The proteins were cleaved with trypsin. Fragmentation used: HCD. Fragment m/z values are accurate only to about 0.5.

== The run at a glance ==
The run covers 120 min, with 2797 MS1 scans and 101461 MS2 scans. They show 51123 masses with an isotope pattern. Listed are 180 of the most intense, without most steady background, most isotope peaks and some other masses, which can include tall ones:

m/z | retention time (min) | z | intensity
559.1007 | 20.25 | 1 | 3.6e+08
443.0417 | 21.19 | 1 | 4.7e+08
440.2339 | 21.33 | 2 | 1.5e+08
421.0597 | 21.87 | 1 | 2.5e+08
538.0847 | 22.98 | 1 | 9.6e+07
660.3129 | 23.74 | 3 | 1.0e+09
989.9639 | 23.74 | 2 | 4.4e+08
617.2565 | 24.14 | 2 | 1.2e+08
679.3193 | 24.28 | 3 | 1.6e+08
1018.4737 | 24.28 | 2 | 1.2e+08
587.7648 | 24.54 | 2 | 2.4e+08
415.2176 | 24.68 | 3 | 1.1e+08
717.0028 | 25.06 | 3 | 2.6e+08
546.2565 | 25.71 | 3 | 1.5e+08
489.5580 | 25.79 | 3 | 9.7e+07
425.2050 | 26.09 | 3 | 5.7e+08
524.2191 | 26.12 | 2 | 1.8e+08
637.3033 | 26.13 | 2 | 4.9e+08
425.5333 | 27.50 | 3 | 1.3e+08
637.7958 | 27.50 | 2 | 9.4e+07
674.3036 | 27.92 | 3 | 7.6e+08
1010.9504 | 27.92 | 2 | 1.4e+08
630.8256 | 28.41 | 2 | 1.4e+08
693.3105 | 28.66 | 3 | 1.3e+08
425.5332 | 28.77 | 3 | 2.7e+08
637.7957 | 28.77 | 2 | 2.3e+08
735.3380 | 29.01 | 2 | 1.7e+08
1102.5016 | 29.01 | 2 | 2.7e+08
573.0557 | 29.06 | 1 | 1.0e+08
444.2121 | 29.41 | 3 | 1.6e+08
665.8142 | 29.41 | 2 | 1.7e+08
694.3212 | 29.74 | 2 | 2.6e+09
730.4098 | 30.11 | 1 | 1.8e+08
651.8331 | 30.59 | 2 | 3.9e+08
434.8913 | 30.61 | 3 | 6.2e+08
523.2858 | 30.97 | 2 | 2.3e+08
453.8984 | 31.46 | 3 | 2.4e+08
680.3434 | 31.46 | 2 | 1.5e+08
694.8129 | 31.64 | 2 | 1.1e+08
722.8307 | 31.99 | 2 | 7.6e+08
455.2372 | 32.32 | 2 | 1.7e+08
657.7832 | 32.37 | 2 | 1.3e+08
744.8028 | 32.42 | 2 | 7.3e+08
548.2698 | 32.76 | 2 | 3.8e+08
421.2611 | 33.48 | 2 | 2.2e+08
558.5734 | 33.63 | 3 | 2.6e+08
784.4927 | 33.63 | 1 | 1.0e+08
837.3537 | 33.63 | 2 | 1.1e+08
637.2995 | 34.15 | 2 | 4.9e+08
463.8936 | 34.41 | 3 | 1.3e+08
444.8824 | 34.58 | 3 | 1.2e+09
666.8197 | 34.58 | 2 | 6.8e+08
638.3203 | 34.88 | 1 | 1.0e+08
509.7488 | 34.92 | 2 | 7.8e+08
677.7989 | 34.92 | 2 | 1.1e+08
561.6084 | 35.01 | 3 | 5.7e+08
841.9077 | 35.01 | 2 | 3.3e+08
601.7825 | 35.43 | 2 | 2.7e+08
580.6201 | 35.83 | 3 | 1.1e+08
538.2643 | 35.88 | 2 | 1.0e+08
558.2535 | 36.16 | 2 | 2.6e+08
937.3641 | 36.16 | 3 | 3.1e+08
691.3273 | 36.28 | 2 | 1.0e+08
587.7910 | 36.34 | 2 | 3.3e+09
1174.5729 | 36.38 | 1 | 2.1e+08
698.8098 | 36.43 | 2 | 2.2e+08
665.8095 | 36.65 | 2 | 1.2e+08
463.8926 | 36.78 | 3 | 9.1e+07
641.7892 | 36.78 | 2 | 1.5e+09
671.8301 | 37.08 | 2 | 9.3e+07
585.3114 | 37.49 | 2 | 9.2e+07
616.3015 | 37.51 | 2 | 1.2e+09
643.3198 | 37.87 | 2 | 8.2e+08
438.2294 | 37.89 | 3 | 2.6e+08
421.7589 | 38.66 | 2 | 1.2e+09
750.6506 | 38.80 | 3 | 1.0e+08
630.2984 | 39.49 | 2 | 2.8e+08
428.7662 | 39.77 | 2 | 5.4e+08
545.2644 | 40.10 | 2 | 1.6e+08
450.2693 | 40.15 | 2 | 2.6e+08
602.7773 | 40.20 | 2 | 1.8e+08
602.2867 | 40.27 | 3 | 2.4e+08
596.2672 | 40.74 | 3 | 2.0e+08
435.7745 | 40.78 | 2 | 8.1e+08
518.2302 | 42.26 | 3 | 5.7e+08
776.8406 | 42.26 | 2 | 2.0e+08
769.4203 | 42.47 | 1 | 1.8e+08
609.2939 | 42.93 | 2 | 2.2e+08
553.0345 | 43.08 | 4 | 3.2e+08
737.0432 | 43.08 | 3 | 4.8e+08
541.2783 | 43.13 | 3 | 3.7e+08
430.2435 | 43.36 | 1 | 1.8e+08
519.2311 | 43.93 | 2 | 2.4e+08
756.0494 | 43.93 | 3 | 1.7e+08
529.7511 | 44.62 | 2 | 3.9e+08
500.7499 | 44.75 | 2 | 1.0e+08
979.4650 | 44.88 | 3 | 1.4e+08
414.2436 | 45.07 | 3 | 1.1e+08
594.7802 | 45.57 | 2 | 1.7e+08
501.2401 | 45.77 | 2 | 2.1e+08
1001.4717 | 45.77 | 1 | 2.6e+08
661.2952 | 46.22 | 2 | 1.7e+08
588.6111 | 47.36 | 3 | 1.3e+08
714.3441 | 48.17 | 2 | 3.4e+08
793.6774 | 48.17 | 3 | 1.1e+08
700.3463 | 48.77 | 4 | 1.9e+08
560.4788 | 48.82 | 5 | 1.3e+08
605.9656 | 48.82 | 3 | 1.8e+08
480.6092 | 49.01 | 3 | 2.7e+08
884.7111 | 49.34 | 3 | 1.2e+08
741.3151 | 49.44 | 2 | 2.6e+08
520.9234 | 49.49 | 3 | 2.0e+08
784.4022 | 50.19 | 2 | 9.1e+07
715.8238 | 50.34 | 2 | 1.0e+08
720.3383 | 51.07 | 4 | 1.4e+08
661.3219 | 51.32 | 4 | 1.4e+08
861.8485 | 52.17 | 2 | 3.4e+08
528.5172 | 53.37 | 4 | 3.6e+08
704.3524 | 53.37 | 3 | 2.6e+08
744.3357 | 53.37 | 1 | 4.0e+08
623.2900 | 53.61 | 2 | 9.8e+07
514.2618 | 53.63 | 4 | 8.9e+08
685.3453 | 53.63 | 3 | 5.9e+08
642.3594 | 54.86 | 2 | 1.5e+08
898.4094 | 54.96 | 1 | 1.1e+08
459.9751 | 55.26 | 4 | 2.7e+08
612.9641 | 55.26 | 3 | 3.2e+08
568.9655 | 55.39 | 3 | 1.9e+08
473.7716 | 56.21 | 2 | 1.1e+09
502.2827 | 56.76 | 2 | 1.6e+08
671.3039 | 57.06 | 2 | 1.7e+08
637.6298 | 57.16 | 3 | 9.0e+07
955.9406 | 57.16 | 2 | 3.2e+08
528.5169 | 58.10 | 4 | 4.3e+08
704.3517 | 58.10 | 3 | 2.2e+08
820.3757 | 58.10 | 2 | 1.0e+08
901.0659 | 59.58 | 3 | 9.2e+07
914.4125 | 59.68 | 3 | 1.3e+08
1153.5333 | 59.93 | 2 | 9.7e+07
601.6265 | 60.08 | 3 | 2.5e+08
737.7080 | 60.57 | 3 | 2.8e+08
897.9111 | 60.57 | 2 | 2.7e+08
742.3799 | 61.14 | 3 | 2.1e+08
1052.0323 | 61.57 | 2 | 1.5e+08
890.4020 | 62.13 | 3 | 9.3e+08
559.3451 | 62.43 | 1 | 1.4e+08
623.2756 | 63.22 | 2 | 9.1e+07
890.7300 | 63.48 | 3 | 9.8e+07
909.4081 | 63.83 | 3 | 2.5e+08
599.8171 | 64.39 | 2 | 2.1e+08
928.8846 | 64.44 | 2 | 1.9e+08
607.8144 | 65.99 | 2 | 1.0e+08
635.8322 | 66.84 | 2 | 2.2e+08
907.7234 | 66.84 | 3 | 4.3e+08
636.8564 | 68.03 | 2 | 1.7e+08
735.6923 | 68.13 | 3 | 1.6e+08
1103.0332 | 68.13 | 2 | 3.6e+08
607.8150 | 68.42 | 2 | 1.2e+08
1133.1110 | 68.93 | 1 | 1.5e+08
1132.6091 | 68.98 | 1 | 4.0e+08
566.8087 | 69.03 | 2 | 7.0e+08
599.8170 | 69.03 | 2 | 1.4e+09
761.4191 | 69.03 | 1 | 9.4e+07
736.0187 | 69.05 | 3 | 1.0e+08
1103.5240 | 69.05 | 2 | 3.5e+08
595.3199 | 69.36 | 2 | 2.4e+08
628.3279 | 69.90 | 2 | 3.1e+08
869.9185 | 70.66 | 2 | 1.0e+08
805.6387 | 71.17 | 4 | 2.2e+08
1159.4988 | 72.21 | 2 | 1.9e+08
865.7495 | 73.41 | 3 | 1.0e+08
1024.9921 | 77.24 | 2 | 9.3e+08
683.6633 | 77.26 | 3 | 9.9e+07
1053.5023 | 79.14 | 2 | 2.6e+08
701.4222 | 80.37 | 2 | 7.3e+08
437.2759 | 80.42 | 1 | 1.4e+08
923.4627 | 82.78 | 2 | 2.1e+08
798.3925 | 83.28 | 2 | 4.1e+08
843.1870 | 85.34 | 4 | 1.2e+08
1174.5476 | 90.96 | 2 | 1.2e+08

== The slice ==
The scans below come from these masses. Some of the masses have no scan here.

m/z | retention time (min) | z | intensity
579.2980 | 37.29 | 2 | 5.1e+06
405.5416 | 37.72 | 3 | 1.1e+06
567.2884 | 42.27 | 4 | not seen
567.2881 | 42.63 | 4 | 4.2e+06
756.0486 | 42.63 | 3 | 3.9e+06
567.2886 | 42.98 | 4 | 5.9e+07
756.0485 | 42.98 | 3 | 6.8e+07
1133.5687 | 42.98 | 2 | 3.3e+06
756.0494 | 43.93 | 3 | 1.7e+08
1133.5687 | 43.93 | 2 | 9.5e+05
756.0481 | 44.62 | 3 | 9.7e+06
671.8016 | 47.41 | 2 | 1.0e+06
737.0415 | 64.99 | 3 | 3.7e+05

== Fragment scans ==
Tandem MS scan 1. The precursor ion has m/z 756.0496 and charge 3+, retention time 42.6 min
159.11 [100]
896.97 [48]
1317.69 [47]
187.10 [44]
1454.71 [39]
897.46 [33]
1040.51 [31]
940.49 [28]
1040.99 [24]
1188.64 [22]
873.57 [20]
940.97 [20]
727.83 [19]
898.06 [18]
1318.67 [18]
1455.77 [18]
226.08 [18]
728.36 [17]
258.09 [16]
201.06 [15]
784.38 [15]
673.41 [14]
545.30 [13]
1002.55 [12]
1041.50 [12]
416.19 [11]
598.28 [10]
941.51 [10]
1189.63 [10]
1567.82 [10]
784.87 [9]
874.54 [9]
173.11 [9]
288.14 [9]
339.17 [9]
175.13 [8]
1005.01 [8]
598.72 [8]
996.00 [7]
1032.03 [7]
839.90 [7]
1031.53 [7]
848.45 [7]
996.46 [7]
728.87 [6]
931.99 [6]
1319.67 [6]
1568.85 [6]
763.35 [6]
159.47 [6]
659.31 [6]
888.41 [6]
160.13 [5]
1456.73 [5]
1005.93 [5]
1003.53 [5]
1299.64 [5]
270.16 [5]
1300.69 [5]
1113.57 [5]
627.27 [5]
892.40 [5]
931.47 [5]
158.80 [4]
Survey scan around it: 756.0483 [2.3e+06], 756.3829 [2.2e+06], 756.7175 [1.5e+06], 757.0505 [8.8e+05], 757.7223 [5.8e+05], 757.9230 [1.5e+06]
Identified fragments: y1 (175.13); y2 (288.14); y3 (416.19); y4 (545.30); y5 (673.41); y7 (873.57); y8 (1002.55); y9 (1188.64); y10 (1317.69); y10++ (659.31); y11 (1454.71); y11++ (727.83); y12 (1567.82); y12++ (784.87); y13++ (848.45); y14++ (896.97); y14+++ (598.28); y15++ (940.49); y15+++ (627.27); y16++ (1005.01); y17++ (1040.51); b2 (187.10); b3 (258.09); y2-H2O (270.16); y10-H2O (1299.64); y16-H2O++ (996.00); y17-H2O++ (1031.53); a2 (159.11); y7 13C (874.54); y8 13C (1003.53); y9 13C (1189.63); y10-H2O 13C (1300.69); y10 13C (1318.67); y11 13C (1455.77); y12 13C (1568.85)
Assignment: SVAESPQLHEE(+57.02)ESLKEQLR
Match probability: 55%
Also possible: SVAESPQLHEEE(+57.02)SLKEQLR - 10%; SVAESPQLHE(+57.02)EESLKEQLR - 5%

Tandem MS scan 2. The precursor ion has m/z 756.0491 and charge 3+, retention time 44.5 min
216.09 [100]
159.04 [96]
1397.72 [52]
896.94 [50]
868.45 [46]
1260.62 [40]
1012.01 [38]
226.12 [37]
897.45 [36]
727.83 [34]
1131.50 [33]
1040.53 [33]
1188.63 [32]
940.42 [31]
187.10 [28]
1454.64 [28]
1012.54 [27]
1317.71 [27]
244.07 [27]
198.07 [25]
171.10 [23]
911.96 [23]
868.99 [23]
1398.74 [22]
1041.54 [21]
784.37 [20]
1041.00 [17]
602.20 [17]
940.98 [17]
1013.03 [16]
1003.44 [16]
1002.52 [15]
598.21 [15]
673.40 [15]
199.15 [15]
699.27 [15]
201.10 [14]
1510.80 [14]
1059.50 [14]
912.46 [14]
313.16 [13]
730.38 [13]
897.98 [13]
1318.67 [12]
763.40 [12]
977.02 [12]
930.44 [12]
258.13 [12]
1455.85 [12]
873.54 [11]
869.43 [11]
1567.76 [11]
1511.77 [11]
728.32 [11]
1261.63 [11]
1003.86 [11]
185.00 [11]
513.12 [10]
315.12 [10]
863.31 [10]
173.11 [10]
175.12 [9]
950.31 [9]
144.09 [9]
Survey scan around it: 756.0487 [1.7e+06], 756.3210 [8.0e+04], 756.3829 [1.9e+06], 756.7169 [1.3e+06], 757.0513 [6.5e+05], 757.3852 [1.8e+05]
Identified fragments: none
Assignment: no confident match

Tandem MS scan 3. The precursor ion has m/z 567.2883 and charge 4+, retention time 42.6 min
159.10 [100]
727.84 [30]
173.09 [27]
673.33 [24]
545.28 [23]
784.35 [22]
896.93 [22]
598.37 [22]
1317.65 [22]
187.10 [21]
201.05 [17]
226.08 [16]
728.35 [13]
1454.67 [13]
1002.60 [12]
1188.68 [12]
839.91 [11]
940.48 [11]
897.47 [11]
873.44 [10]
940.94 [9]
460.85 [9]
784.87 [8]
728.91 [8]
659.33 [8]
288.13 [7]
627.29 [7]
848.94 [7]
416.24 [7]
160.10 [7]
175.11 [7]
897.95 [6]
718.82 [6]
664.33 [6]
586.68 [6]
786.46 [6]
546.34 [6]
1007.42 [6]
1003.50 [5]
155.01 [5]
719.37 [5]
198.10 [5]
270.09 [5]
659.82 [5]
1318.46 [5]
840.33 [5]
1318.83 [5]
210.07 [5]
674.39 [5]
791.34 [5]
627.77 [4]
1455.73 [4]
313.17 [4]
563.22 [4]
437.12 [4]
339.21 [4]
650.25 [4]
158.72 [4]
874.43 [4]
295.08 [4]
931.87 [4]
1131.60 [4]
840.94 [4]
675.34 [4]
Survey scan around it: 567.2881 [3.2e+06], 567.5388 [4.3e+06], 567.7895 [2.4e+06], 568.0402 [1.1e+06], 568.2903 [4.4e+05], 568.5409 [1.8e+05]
Identified fragments: y1 (175.11); y2 (288.13); y3 (416.24); y4 (545.28); y5 (673.33); y6 (786.46); y7 (873.44); y8 (1002.60); y9 (1188.68); y10 (1317.65); y10++ (659.33); y11 (1454.67); y11++ (727.84); y12++ (784.35); y13++ (848.94); y14++ (896.93); y14+++ (598.37); y15++ (940.48); b2 (187.10); y2-H2O (270.09); y11-H2O++ (718.82); a2 (159.10); y13-NH3++ or y13-H2O++ (839.91); y4 13C (546.34); y5 13C (674.39); y7 13C (874.43); y8 13C (1003.50); y10 13C (1318.46); y11 13C (1455.73)
Assignment: SVAESPQLHEE(+57.02)ESLKEQLR
Match probability: 35%
Also possible: SVAESPQLHE(+57.02)EESLKEQLR - 20%; SVAESPQLHEEE(+57.02)SLKEQLR - 10%

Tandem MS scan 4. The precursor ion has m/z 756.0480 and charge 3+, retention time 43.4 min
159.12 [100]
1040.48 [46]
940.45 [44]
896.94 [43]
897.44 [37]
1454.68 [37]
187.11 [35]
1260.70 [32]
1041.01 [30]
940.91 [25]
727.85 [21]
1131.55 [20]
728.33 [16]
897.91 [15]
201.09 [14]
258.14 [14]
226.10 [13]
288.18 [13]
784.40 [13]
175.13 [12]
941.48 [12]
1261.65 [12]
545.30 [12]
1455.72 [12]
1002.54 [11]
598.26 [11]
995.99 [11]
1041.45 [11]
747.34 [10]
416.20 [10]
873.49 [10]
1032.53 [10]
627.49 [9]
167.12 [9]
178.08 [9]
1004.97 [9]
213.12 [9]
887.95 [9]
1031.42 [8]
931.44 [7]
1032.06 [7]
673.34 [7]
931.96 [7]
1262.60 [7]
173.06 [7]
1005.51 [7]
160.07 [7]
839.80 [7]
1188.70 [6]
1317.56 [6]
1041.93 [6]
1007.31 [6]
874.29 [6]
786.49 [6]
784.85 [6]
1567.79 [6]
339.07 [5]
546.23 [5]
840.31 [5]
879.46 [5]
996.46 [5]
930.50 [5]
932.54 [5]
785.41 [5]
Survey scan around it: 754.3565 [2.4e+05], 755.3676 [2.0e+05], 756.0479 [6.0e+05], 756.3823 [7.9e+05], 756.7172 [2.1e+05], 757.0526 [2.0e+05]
Identified fragments: y1 (175.13); y2 (288.18); y3 (416.20); y4 (545.30); y5 (673.34); y6 (786.49); y7 (873.49); y8 (1002.54); y9 (1131.55); y10 (1260.70); y11 (1454.68); y11++ (727.85); y12 (1567.79); y14++ (896.94); y15++ (940.45); y15+++ (627.49); y16++ (1004.97); y17++ (1040.48); b2 (187.11); b3 (258.14); y14-H2O++ (887.95); y15-H2O++ (931.44); y16-H2O++ (995.99); y17-H2O++ (1031.42); a2 (159.12); y12++ or a8 (784.40); y4 13C (546.23); y10 13C (1261.65); y11 13C (1455.72)
Assignment: SVAESPQLH(+57.02)EEESLKEQLR
Match probability: 60%
Also possible: SVAESPQLHE(+57.02)EESLKEQLR - 10%

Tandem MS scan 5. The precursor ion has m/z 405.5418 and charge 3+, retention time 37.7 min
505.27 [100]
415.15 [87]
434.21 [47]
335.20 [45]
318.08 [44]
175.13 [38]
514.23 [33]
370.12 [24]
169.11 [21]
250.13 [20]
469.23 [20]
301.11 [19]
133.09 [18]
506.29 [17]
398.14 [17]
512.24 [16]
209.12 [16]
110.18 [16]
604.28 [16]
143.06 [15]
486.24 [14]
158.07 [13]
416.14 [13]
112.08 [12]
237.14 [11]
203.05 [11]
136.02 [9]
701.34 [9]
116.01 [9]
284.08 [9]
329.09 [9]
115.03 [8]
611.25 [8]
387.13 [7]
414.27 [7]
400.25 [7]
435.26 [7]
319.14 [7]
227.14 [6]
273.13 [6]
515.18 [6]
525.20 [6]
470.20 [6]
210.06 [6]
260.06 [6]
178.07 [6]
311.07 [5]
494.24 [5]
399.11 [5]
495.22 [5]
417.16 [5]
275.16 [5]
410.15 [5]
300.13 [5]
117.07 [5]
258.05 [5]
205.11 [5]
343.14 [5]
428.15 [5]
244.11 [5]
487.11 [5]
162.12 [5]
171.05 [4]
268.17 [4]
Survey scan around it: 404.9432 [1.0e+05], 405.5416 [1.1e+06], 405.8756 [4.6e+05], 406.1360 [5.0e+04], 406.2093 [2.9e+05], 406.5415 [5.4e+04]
Identified fragments: y1 (175.13); y2 (335.20); y3 (434.21); y4 (505.27); y5 (604.28); y6 (701.34); y8++ (469.23); b1 (115.03); b3 (415.15); b4 (514.23); b5 (611.25); y1-NH3 (158.07); y2-NH3 (318.08); b2-H2O (260.06); a2 (250.13); a3 (387.13); a4 (486.24); immonium H (110.18); immonium Y (136.02); b3 13C (416.14); y3 13C (435.26); y4 13C (506.29); b4 13C (515.18)
Assignment: (+57.02)-GYHVPVAVC(+57.02)R
Match probability: 85%

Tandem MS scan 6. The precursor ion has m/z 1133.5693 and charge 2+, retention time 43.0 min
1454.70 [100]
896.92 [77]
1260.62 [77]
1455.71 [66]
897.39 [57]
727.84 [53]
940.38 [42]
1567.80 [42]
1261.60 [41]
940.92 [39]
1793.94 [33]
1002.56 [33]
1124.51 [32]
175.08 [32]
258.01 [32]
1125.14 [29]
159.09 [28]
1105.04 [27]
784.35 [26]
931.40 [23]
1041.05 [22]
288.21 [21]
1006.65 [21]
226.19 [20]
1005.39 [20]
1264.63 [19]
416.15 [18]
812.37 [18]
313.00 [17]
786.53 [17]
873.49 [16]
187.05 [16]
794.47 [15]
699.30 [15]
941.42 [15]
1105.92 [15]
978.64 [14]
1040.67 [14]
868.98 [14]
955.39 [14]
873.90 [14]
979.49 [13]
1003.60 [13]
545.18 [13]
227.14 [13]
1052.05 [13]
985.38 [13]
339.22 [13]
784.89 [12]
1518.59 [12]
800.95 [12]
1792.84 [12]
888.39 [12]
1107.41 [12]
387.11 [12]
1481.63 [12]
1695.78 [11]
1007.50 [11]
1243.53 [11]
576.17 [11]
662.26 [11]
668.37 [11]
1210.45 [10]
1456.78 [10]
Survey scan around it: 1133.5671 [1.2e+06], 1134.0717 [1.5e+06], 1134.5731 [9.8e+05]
Identified fragments: y1 (175.08); y2 (288.21); y3 (416.15); y4 (545.18); y6 (786.53); y7 (873.49); y8 (1002.56); y10 (1260.62); y11 (1454.70); y11++ (727.84); y12 (1567.80); y12++ (784.89); y13 (1695.78); y14 (1792.84); y14++ (896.92); y15++ (940.38); y17++ (1040.67); b2 (187.05); b3 (258.01); b4 (387.11); b7 (699.30); b8 (812.37); b11 (1264.63); y10-NH3 (1243.53); b8-H2O (794.47); a2 (159.09); parent-H2O++ (1124.51); y8 13C (1003.60); y10 13C (1261.60); y11 13C (1455.71)
Assignment: SVAESPQLH(+57.02)EEESLKEQLR
Match probability: 90%

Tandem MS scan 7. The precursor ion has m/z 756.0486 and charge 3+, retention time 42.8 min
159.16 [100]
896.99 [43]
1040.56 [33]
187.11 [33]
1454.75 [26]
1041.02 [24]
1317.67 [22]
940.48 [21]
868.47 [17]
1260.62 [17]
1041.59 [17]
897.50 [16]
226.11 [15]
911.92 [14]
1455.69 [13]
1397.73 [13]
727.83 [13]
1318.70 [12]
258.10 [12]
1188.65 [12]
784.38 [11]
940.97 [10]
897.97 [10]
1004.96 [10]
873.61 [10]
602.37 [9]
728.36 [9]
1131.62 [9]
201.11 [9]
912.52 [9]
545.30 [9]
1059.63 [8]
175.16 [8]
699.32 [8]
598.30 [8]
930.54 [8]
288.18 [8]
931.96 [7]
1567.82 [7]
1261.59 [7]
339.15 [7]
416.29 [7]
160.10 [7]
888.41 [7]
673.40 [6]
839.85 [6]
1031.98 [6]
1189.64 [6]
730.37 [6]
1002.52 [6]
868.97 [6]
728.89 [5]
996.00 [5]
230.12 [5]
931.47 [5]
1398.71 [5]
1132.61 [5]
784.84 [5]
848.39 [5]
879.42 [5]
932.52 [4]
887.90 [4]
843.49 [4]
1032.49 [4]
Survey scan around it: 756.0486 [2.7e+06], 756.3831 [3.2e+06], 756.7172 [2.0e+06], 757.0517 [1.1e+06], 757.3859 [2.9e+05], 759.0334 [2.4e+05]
Identified fragments: y1 (175.16); y2 (288.18); y3 (416.29); y4 (602.37); y5 (730.37); y6 (843.49); y7 (930.54); y8 (1059.63); y9 (1188.65); y10 (1317.67); y11 (1454.75); y11++ (727.83); y12 (1567.82); y13++ (848.39); y14++ (896.99); y14+++ (598.30); y15++ (940.48); y16++ (1004.96); y17++ (1040.56); b2 (187.11); b3 (258.10); b7 (699.32); y7-H2O (912.52); y14-H2O++ (887.90); y16-H2O++ (996.00); a2 (159.16); a3 (230.12); y12++ or a8 (784.38); y10 13C (1318.70); y11 13C (1455.69)
Assignment: SVAESPQLHEEESLKE(+57.02)QLR
Match probability: 40%
Also possible: SVAESPQLHEEESLK(+57.02)EQLR - 30%

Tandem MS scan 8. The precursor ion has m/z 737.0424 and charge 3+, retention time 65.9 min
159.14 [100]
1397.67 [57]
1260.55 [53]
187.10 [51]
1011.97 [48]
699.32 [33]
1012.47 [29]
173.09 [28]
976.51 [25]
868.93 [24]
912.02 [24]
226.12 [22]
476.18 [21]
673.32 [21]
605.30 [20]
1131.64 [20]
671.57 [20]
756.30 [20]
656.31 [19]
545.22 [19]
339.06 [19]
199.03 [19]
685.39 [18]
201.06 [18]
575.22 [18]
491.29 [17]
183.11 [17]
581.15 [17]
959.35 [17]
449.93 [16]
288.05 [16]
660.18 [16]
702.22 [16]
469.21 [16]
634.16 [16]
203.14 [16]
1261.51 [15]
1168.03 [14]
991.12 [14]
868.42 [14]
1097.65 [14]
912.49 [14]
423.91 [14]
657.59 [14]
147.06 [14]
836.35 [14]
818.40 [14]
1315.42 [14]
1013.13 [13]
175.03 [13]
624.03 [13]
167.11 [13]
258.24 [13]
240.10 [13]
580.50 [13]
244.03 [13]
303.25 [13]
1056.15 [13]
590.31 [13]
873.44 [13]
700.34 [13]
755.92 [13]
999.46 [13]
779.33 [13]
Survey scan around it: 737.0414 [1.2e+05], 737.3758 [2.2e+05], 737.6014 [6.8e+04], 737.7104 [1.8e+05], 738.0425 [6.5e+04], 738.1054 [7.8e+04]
Against scan 6, this peptide measures about 57.02 Da lighter. Recurring here: that scan's b2, b3, y1, y2, y4, y7 and y10. Moved by the same mass, divided by the ion's charge: that scan's y11 to 1397.67, y12++ to 755.92, y15++ to 912.02, y17++ to 1011.97.
Identified fragments: y1 (175.03); y2 (288.05); y4 (545.22); y5 (673.32); y7 (873.44); y9 (1131.64); y10 (1260.55); y11 (1397.67); y12++ (755.92); y14++ (868.93); y15++ (912.02); y16++ (976.51); y17++ (1011.97); b2 (187.10); b3 (258.24); y5-NH3 (656.31); b3-H2O (240.10); a2 (159.14); b7 or y11++ (699.32); y10 13C (1261.51)
Assignment: SVAESPQLHEEESLKEQLR
Match probability: 99%

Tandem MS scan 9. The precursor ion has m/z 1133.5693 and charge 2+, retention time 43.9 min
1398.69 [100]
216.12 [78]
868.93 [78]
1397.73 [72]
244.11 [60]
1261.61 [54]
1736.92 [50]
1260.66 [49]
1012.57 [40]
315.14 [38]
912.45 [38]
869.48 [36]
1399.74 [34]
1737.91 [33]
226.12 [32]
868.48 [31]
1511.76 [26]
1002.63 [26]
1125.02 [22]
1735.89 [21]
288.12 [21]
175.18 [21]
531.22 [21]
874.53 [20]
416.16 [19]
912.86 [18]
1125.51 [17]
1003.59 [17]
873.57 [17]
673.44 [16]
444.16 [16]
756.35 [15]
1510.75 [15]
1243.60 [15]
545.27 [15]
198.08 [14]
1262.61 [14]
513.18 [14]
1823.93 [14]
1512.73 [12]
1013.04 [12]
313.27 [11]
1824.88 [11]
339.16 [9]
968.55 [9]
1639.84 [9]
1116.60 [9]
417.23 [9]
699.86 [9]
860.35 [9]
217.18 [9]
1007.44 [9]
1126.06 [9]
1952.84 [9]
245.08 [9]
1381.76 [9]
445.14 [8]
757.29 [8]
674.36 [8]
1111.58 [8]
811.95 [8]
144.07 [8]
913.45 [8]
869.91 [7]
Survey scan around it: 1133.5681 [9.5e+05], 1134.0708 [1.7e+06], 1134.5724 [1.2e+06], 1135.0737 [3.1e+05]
The same precursor as scan 6. A modification may sit on another residue here, which would move the fragments between the two sites. Shared peaks include scan 6's y1, y2, y4, y7, y8 and y10.
Identified fragments: y1 (175.18); y2 (288.12); y4 (545.27); y5 (673.44); y7 (873.57); y8 (1002.63); y10 (1260.66); y11 (1397.73); y12 (1510.75); y14 (1735.89); y14++ (868.93); y15++ (912.45); b2 (244.11); b3 (315.14); b4 (444.16); b5 (531.22); b7 (756.35); b8 (869.48); y10-NH3 (1243.60); b2-H2O (226.12); b5-H2O (513.18); a2 (216.12); y3 or a4 (416.16); parent-NH3++ (1125.51); y5 13C (674.36); b7 13C (757.29); y8 13C (1003.59)
Assignment: (+57.02)-SVAESPQLHEEESLKEQLR
Match probability: 70%

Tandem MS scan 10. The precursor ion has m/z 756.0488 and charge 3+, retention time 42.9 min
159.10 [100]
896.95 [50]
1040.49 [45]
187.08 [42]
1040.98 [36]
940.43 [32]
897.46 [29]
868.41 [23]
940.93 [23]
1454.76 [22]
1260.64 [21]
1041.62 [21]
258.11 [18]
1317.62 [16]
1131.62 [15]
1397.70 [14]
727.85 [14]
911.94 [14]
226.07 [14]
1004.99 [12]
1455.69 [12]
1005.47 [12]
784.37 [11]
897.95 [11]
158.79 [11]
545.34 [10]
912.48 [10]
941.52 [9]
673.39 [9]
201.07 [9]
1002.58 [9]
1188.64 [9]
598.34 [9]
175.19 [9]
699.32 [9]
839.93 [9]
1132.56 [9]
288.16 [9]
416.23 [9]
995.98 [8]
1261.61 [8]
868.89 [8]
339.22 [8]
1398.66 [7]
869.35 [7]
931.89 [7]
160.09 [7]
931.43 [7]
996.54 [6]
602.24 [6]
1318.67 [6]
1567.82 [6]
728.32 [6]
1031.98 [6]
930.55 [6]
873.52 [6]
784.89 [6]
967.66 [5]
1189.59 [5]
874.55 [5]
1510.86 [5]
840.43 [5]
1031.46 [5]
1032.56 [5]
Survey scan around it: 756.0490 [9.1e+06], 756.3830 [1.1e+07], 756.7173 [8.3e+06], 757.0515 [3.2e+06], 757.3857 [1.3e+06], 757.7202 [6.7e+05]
Identified fragments: y1 (175.19); y2 (288.16); y3 (416.23); y4 (545.34); y5 (673.39); y7 (873.52); y8 (1002.58); y9 (1131.62); y10 (1260.64); y11 (1454.76); y11++ (727.85); y12 (1567.82); y12++ (784.89); y14++ (896.95); y14+++ (598.34); y15++ (940.43); y16++ (1004.99); y17++ (1040.49); b2 (187.08); b3 (258.11); b7 (699.32); y15-H2O++ (931.43); y16-H2O++ (995.98); y17-H2O++ (1031.46); a2 (159.10); y9 13C (1132.56); y10 13C (1261.61); y11 13C (1455.69)
Assignment: SVAESPQLH(+57.02)EEESLKEQLR
Match probability: 40%
Also possible: SVAESPQLHE(+57.02)EESLKEQLR - 20%; SVAESPQLHEE(+57.02)ESLKEQLR - 10%

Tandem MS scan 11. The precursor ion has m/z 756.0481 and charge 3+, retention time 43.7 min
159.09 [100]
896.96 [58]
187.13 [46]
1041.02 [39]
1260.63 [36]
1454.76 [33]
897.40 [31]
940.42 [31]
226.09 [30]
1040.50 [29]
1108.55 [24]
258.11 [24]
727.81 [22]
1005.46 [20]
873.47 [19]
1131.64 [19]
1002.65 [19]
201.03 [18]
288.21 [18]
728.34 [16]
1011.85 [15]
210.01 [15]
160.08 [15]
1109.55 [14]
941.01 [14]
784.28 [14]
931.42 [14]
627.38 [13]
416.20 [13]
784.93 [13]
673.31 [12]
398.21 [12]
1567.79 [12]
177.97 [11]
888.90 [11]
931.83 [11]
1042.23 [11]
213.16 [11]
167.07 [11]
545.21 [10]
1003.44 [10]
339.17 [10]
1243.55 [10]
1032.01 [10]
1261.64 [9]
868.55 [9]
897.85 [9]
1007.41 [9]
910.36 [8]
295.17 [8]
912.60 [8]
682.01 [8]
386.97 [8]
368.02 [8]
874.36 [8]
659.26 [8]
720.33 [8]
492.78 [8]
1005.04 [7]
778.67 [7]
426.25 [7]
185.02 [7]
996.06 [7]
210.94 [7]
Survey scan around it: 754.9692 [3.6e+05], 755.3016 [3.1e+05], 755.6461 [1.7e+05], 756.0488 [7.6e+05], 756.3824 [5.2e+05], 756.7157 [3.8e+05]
The same neutral mass as scan 6, at another charge. Shared peaks include scan 6's y8, y10, y11, y11++, y12, y14++, y15++ and y17++.
Identified fragments: y2 (288.21); y3 (416.20); y4 (545.21); y5 (673.31); y7 (873.47); y8 (1002.65); y9 (1131.64); y10 (1260.63); y11 (1454.76); y11++ (727.81); y12 (1567.79); y12++ (784.28); y14++ (896.96); y15++ (940.42); y15+++ (627.38); y16++ (1005.46); y17++ (1040.50); b2 (187.13); b3 (258.11); y8-H2O++ (492.78); y16-H2O++ (996.06); a2 (159.09); y17-NH3++ or y17-H2O++ (1032.01); y7 13C (874.36); y10 13C (1261.64)
Assignment: SVAESPQLH(+57.02)EEESLKEQLR
Match probability: 70%

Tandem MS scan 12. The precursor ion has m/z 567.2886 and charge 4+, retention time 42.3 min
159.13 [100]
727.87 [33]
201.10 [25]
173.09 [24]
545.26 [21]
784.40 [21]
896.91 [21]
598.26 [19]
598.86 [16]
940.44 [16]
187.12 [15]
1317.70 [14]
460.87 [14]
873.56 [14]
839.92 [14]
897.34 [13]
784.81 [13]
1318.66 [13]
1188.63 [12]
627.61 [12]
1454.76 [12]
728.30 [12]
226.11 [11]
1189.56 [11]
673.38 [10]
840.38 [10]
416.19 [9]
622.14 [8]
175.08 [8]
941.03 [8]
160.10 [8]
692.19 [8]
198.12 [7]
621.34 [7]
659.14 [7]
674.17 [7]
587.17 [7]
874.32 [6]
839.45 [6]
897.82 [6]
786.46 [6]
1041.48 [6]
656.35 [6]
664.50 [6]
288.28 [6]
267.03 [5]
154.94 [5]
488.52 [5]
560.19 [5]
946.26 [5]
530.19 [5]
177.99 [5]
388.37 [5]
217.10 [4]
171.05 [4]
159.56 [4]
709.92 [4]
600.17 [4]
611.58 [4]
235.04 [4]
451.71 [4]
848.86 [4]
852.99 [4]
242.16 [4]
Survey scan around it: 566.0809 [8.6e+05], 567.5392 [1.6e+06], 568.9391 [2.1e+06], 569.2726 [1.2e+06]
Same neutral mass as scan 6, in a different charge state. A modification may sit on another residue here, which would move the fragments between the two sites. The peaks in common include scan 6's y4, y6, y7, y11, y11++, y12++, y14++ and y15++.
Identified fragments: y1 (175.08); y2 (288.28); y3 (416.19); y4 (545.26); y5 (673.38); y6 (786.46); y7 (873.56); y9 (1188.63); y10 (1317.70); y11 (1454.76); y11++ (727.87); y12++ (784.81); y14++ (896.91); y15++ (940.44); y15+++ (627.61); b2 (187.12); y5-NH3 (656.35); y8-H2O (1041.48); y13-H2O++ (839.45); a2 (159.13); y10 13C (1318.66)
Assignment: SVAESPQLHEEE(+57.02)SLKEQLR
Match probability: 75%
Also possible: SVAESPQLHEE(+57.02)ESLKEQLR - 5%

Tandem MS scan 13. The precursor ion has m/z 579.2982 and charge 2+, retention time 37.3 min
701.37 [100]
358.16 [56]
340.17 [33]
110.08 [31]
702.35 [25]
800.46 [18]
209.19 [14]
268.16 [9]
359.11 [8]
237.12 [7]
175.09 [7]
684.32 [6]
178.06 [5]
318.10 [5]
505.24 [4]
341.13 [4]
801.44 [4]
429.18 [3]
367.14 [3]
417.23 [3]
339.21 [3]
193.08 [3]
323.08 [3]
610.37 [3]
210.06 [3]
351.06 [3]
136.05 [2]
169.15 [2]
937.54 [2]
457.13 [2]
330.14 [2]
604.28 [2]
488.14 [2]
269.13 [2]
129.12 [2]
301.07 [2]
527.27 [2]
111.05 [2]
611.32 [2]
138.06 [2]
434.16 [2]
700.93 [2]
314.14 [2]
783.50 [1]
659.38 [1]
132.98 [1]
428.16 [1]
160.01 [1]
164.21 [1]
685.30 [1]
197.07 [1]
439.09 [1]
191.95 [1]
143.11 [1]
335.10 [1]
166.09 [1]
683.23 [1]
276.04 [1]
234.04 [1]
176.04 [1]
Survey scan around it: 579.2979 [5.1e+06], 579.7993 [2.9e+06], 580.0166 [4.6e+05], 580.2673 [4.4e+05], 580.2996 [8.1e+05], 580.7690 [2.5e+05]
Against scan 5, this peptide measures about 57.02 Da lighter. Shared peaks include scan 5's y1, y4, y5 and y6. Moved by the same mass: that scan's b3 to 358.16, b4 to 457.13.
Identified fragments: y1 (175.09); y4 (505.24); y5 (604.28); y6 (701.37); y7 (800.46); y8 (937.54); b3 (358.16); b4 (457.13); y2-NH3 (318.10); y3-NH3 (417.23); y4-NH3 (488.14); y6-NH3 (684.32); b3-H2O (340.17); a2 (193.08); a3 (330.14); a4 (429.18); immonium H (110.08); immonium Y (136.05); b3 13C (359.11); y6-NH3 13C (685.30); y6 13C (702.35); y7 13C (801.44)
Assignment: GYHVPVAVC(+57.02)R
Match probability: 99%

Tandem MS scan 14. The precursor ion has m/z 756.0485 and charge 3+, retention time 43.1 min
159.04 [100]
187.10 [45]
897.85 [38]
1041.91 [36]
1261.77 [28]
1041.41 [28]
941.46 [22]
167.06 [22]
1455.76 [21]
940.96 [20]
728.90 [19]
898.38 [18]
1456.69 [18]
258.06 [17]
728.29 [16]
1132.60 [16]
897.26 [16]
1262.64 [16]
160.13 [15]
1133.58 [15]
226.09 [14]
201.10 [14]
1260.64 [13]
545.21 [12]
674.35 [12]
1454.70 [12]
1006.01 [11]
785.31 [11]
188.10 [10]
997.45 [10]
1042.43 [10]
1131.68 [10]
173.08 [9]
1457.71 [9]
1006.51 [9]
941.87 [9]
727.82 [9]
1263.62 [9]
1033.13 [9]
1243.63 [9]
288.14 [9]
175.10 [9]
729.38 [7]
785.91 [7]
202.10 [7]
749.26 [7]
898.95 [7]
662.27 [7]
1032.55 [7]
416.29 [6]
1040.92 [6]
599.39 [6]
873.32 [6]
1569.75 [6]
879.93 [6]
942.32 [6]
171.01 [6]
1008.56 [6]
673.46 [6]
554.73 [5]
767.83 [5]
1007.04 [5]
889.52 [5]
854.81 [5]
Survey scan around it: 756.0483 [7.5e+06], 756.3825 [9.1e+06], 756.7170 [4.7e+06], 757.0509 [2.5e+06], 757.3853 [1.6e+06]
The same neutral mass as scan 6, in a different charge state and at about the same time. Shared peaks include that scan's y3, y4, y7, y10, y11, y11++, y14++ and y17++.
Identified fragments: y1 (175.10); y2 (288.14); y3 (416.29); y4 (545.21); y5 (673.46); y7 (873.32); y9 (1131.68); y10 (1260.64); y11 (1454.70); y11++ (728.29); y14++ (897.26); y15++ (940.96); y17++ (1040.92); b2 (187.10); b3 (258.06); b9 (1006.51); y10-NH3 (1243.63); a2 (159.04)
Assignment: SVAESPQLH(+57.02)EEESLKEQLR
Match probability: 75%

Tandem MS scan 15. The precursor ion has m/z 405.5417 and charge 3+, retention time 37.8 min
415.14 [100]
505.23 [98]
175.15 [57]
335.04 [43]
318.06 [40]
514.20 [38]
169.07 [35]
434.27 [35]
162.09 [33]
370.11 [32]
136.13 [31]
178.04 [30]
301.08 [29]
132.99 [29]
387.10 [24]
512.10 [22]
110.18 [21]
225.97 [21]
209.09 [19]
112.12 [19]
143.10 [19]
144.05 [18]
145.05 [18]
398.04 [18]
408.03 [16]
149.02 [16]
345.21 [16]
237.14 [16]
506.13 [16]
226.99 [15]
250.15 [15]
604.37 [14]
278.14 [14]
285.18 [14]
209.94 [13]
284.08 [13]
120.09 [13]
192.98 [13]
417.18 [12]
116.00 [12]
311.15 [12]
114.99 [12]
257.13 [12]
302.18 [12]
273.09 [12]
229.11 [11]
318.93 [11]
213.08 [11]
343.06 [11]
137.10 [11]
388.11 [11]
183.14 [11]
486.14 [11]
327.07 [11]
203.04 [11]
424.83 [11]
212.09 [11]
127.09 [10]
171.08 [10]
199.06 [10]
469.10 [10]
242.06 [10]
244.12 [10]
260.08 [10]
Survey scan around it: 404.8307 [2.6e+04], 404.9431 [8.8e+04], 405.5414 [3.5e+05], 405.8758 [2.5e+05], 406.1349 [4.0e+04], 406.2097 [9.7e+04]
The same precursor as scan 5 and at about the same time. Recurring here: that scan's b1, b3, b4, y1, y2, y3, y4 and y5.
Identified fragments: y1 (175.15); y2 (335.04); y3 (434.27); y4 (505.23); y5 (604.37); b1 (114.99); b2 (278.14); b3 (415.14); b4 (514.20); y2-NH3 (318.06); y3-NH3 (417.18); b2-H2O (260.08); immonium Y (136.13); y4 13C (506.13)
Assignment: (+57.02)-GYHVPVAVC(+57.02)R
Match probability: 90%

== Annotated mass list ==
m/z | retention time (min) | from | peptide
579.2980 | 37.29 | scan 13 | GYHVPVAVC(+57.02)R
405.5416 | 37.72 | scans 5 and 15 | (+57.02)-GYHVPVAVC(+57.02)R
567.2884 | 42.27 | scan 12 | SVAESPQLHEEE(+57.02)SLKEQLR (site uncertain)
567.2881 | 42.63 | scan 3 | SVAESPQLHEE(+57.02)ESLKEQLR (only a guess)
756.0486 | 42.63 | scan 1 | SVAESPQLHEE(+57.02)ESLKEQLR (uncertain)
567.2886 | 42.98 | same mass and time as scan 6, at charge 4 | SVAESPQLH(+57.02)EEESLKEQLR
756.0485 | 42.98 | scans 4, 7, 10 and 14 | SVAESPQLH(+57.02)EEESLKEQLR (uncertain)
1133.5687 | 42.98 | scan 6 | SVAESPQLH(+57.02)EEESLKEQLR
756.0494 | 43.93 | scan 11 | SVAESPQLH(+57.02)EEESLKEQLR (uncertain)
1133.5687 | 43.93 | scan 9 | (+57.02)-SVAESPQLHEEESLKEQLR (uncertain)
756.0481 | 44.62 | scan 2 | unknown
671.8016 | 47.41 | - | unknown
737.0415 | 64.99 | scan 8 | SVAESPQLHEEESLKEQLR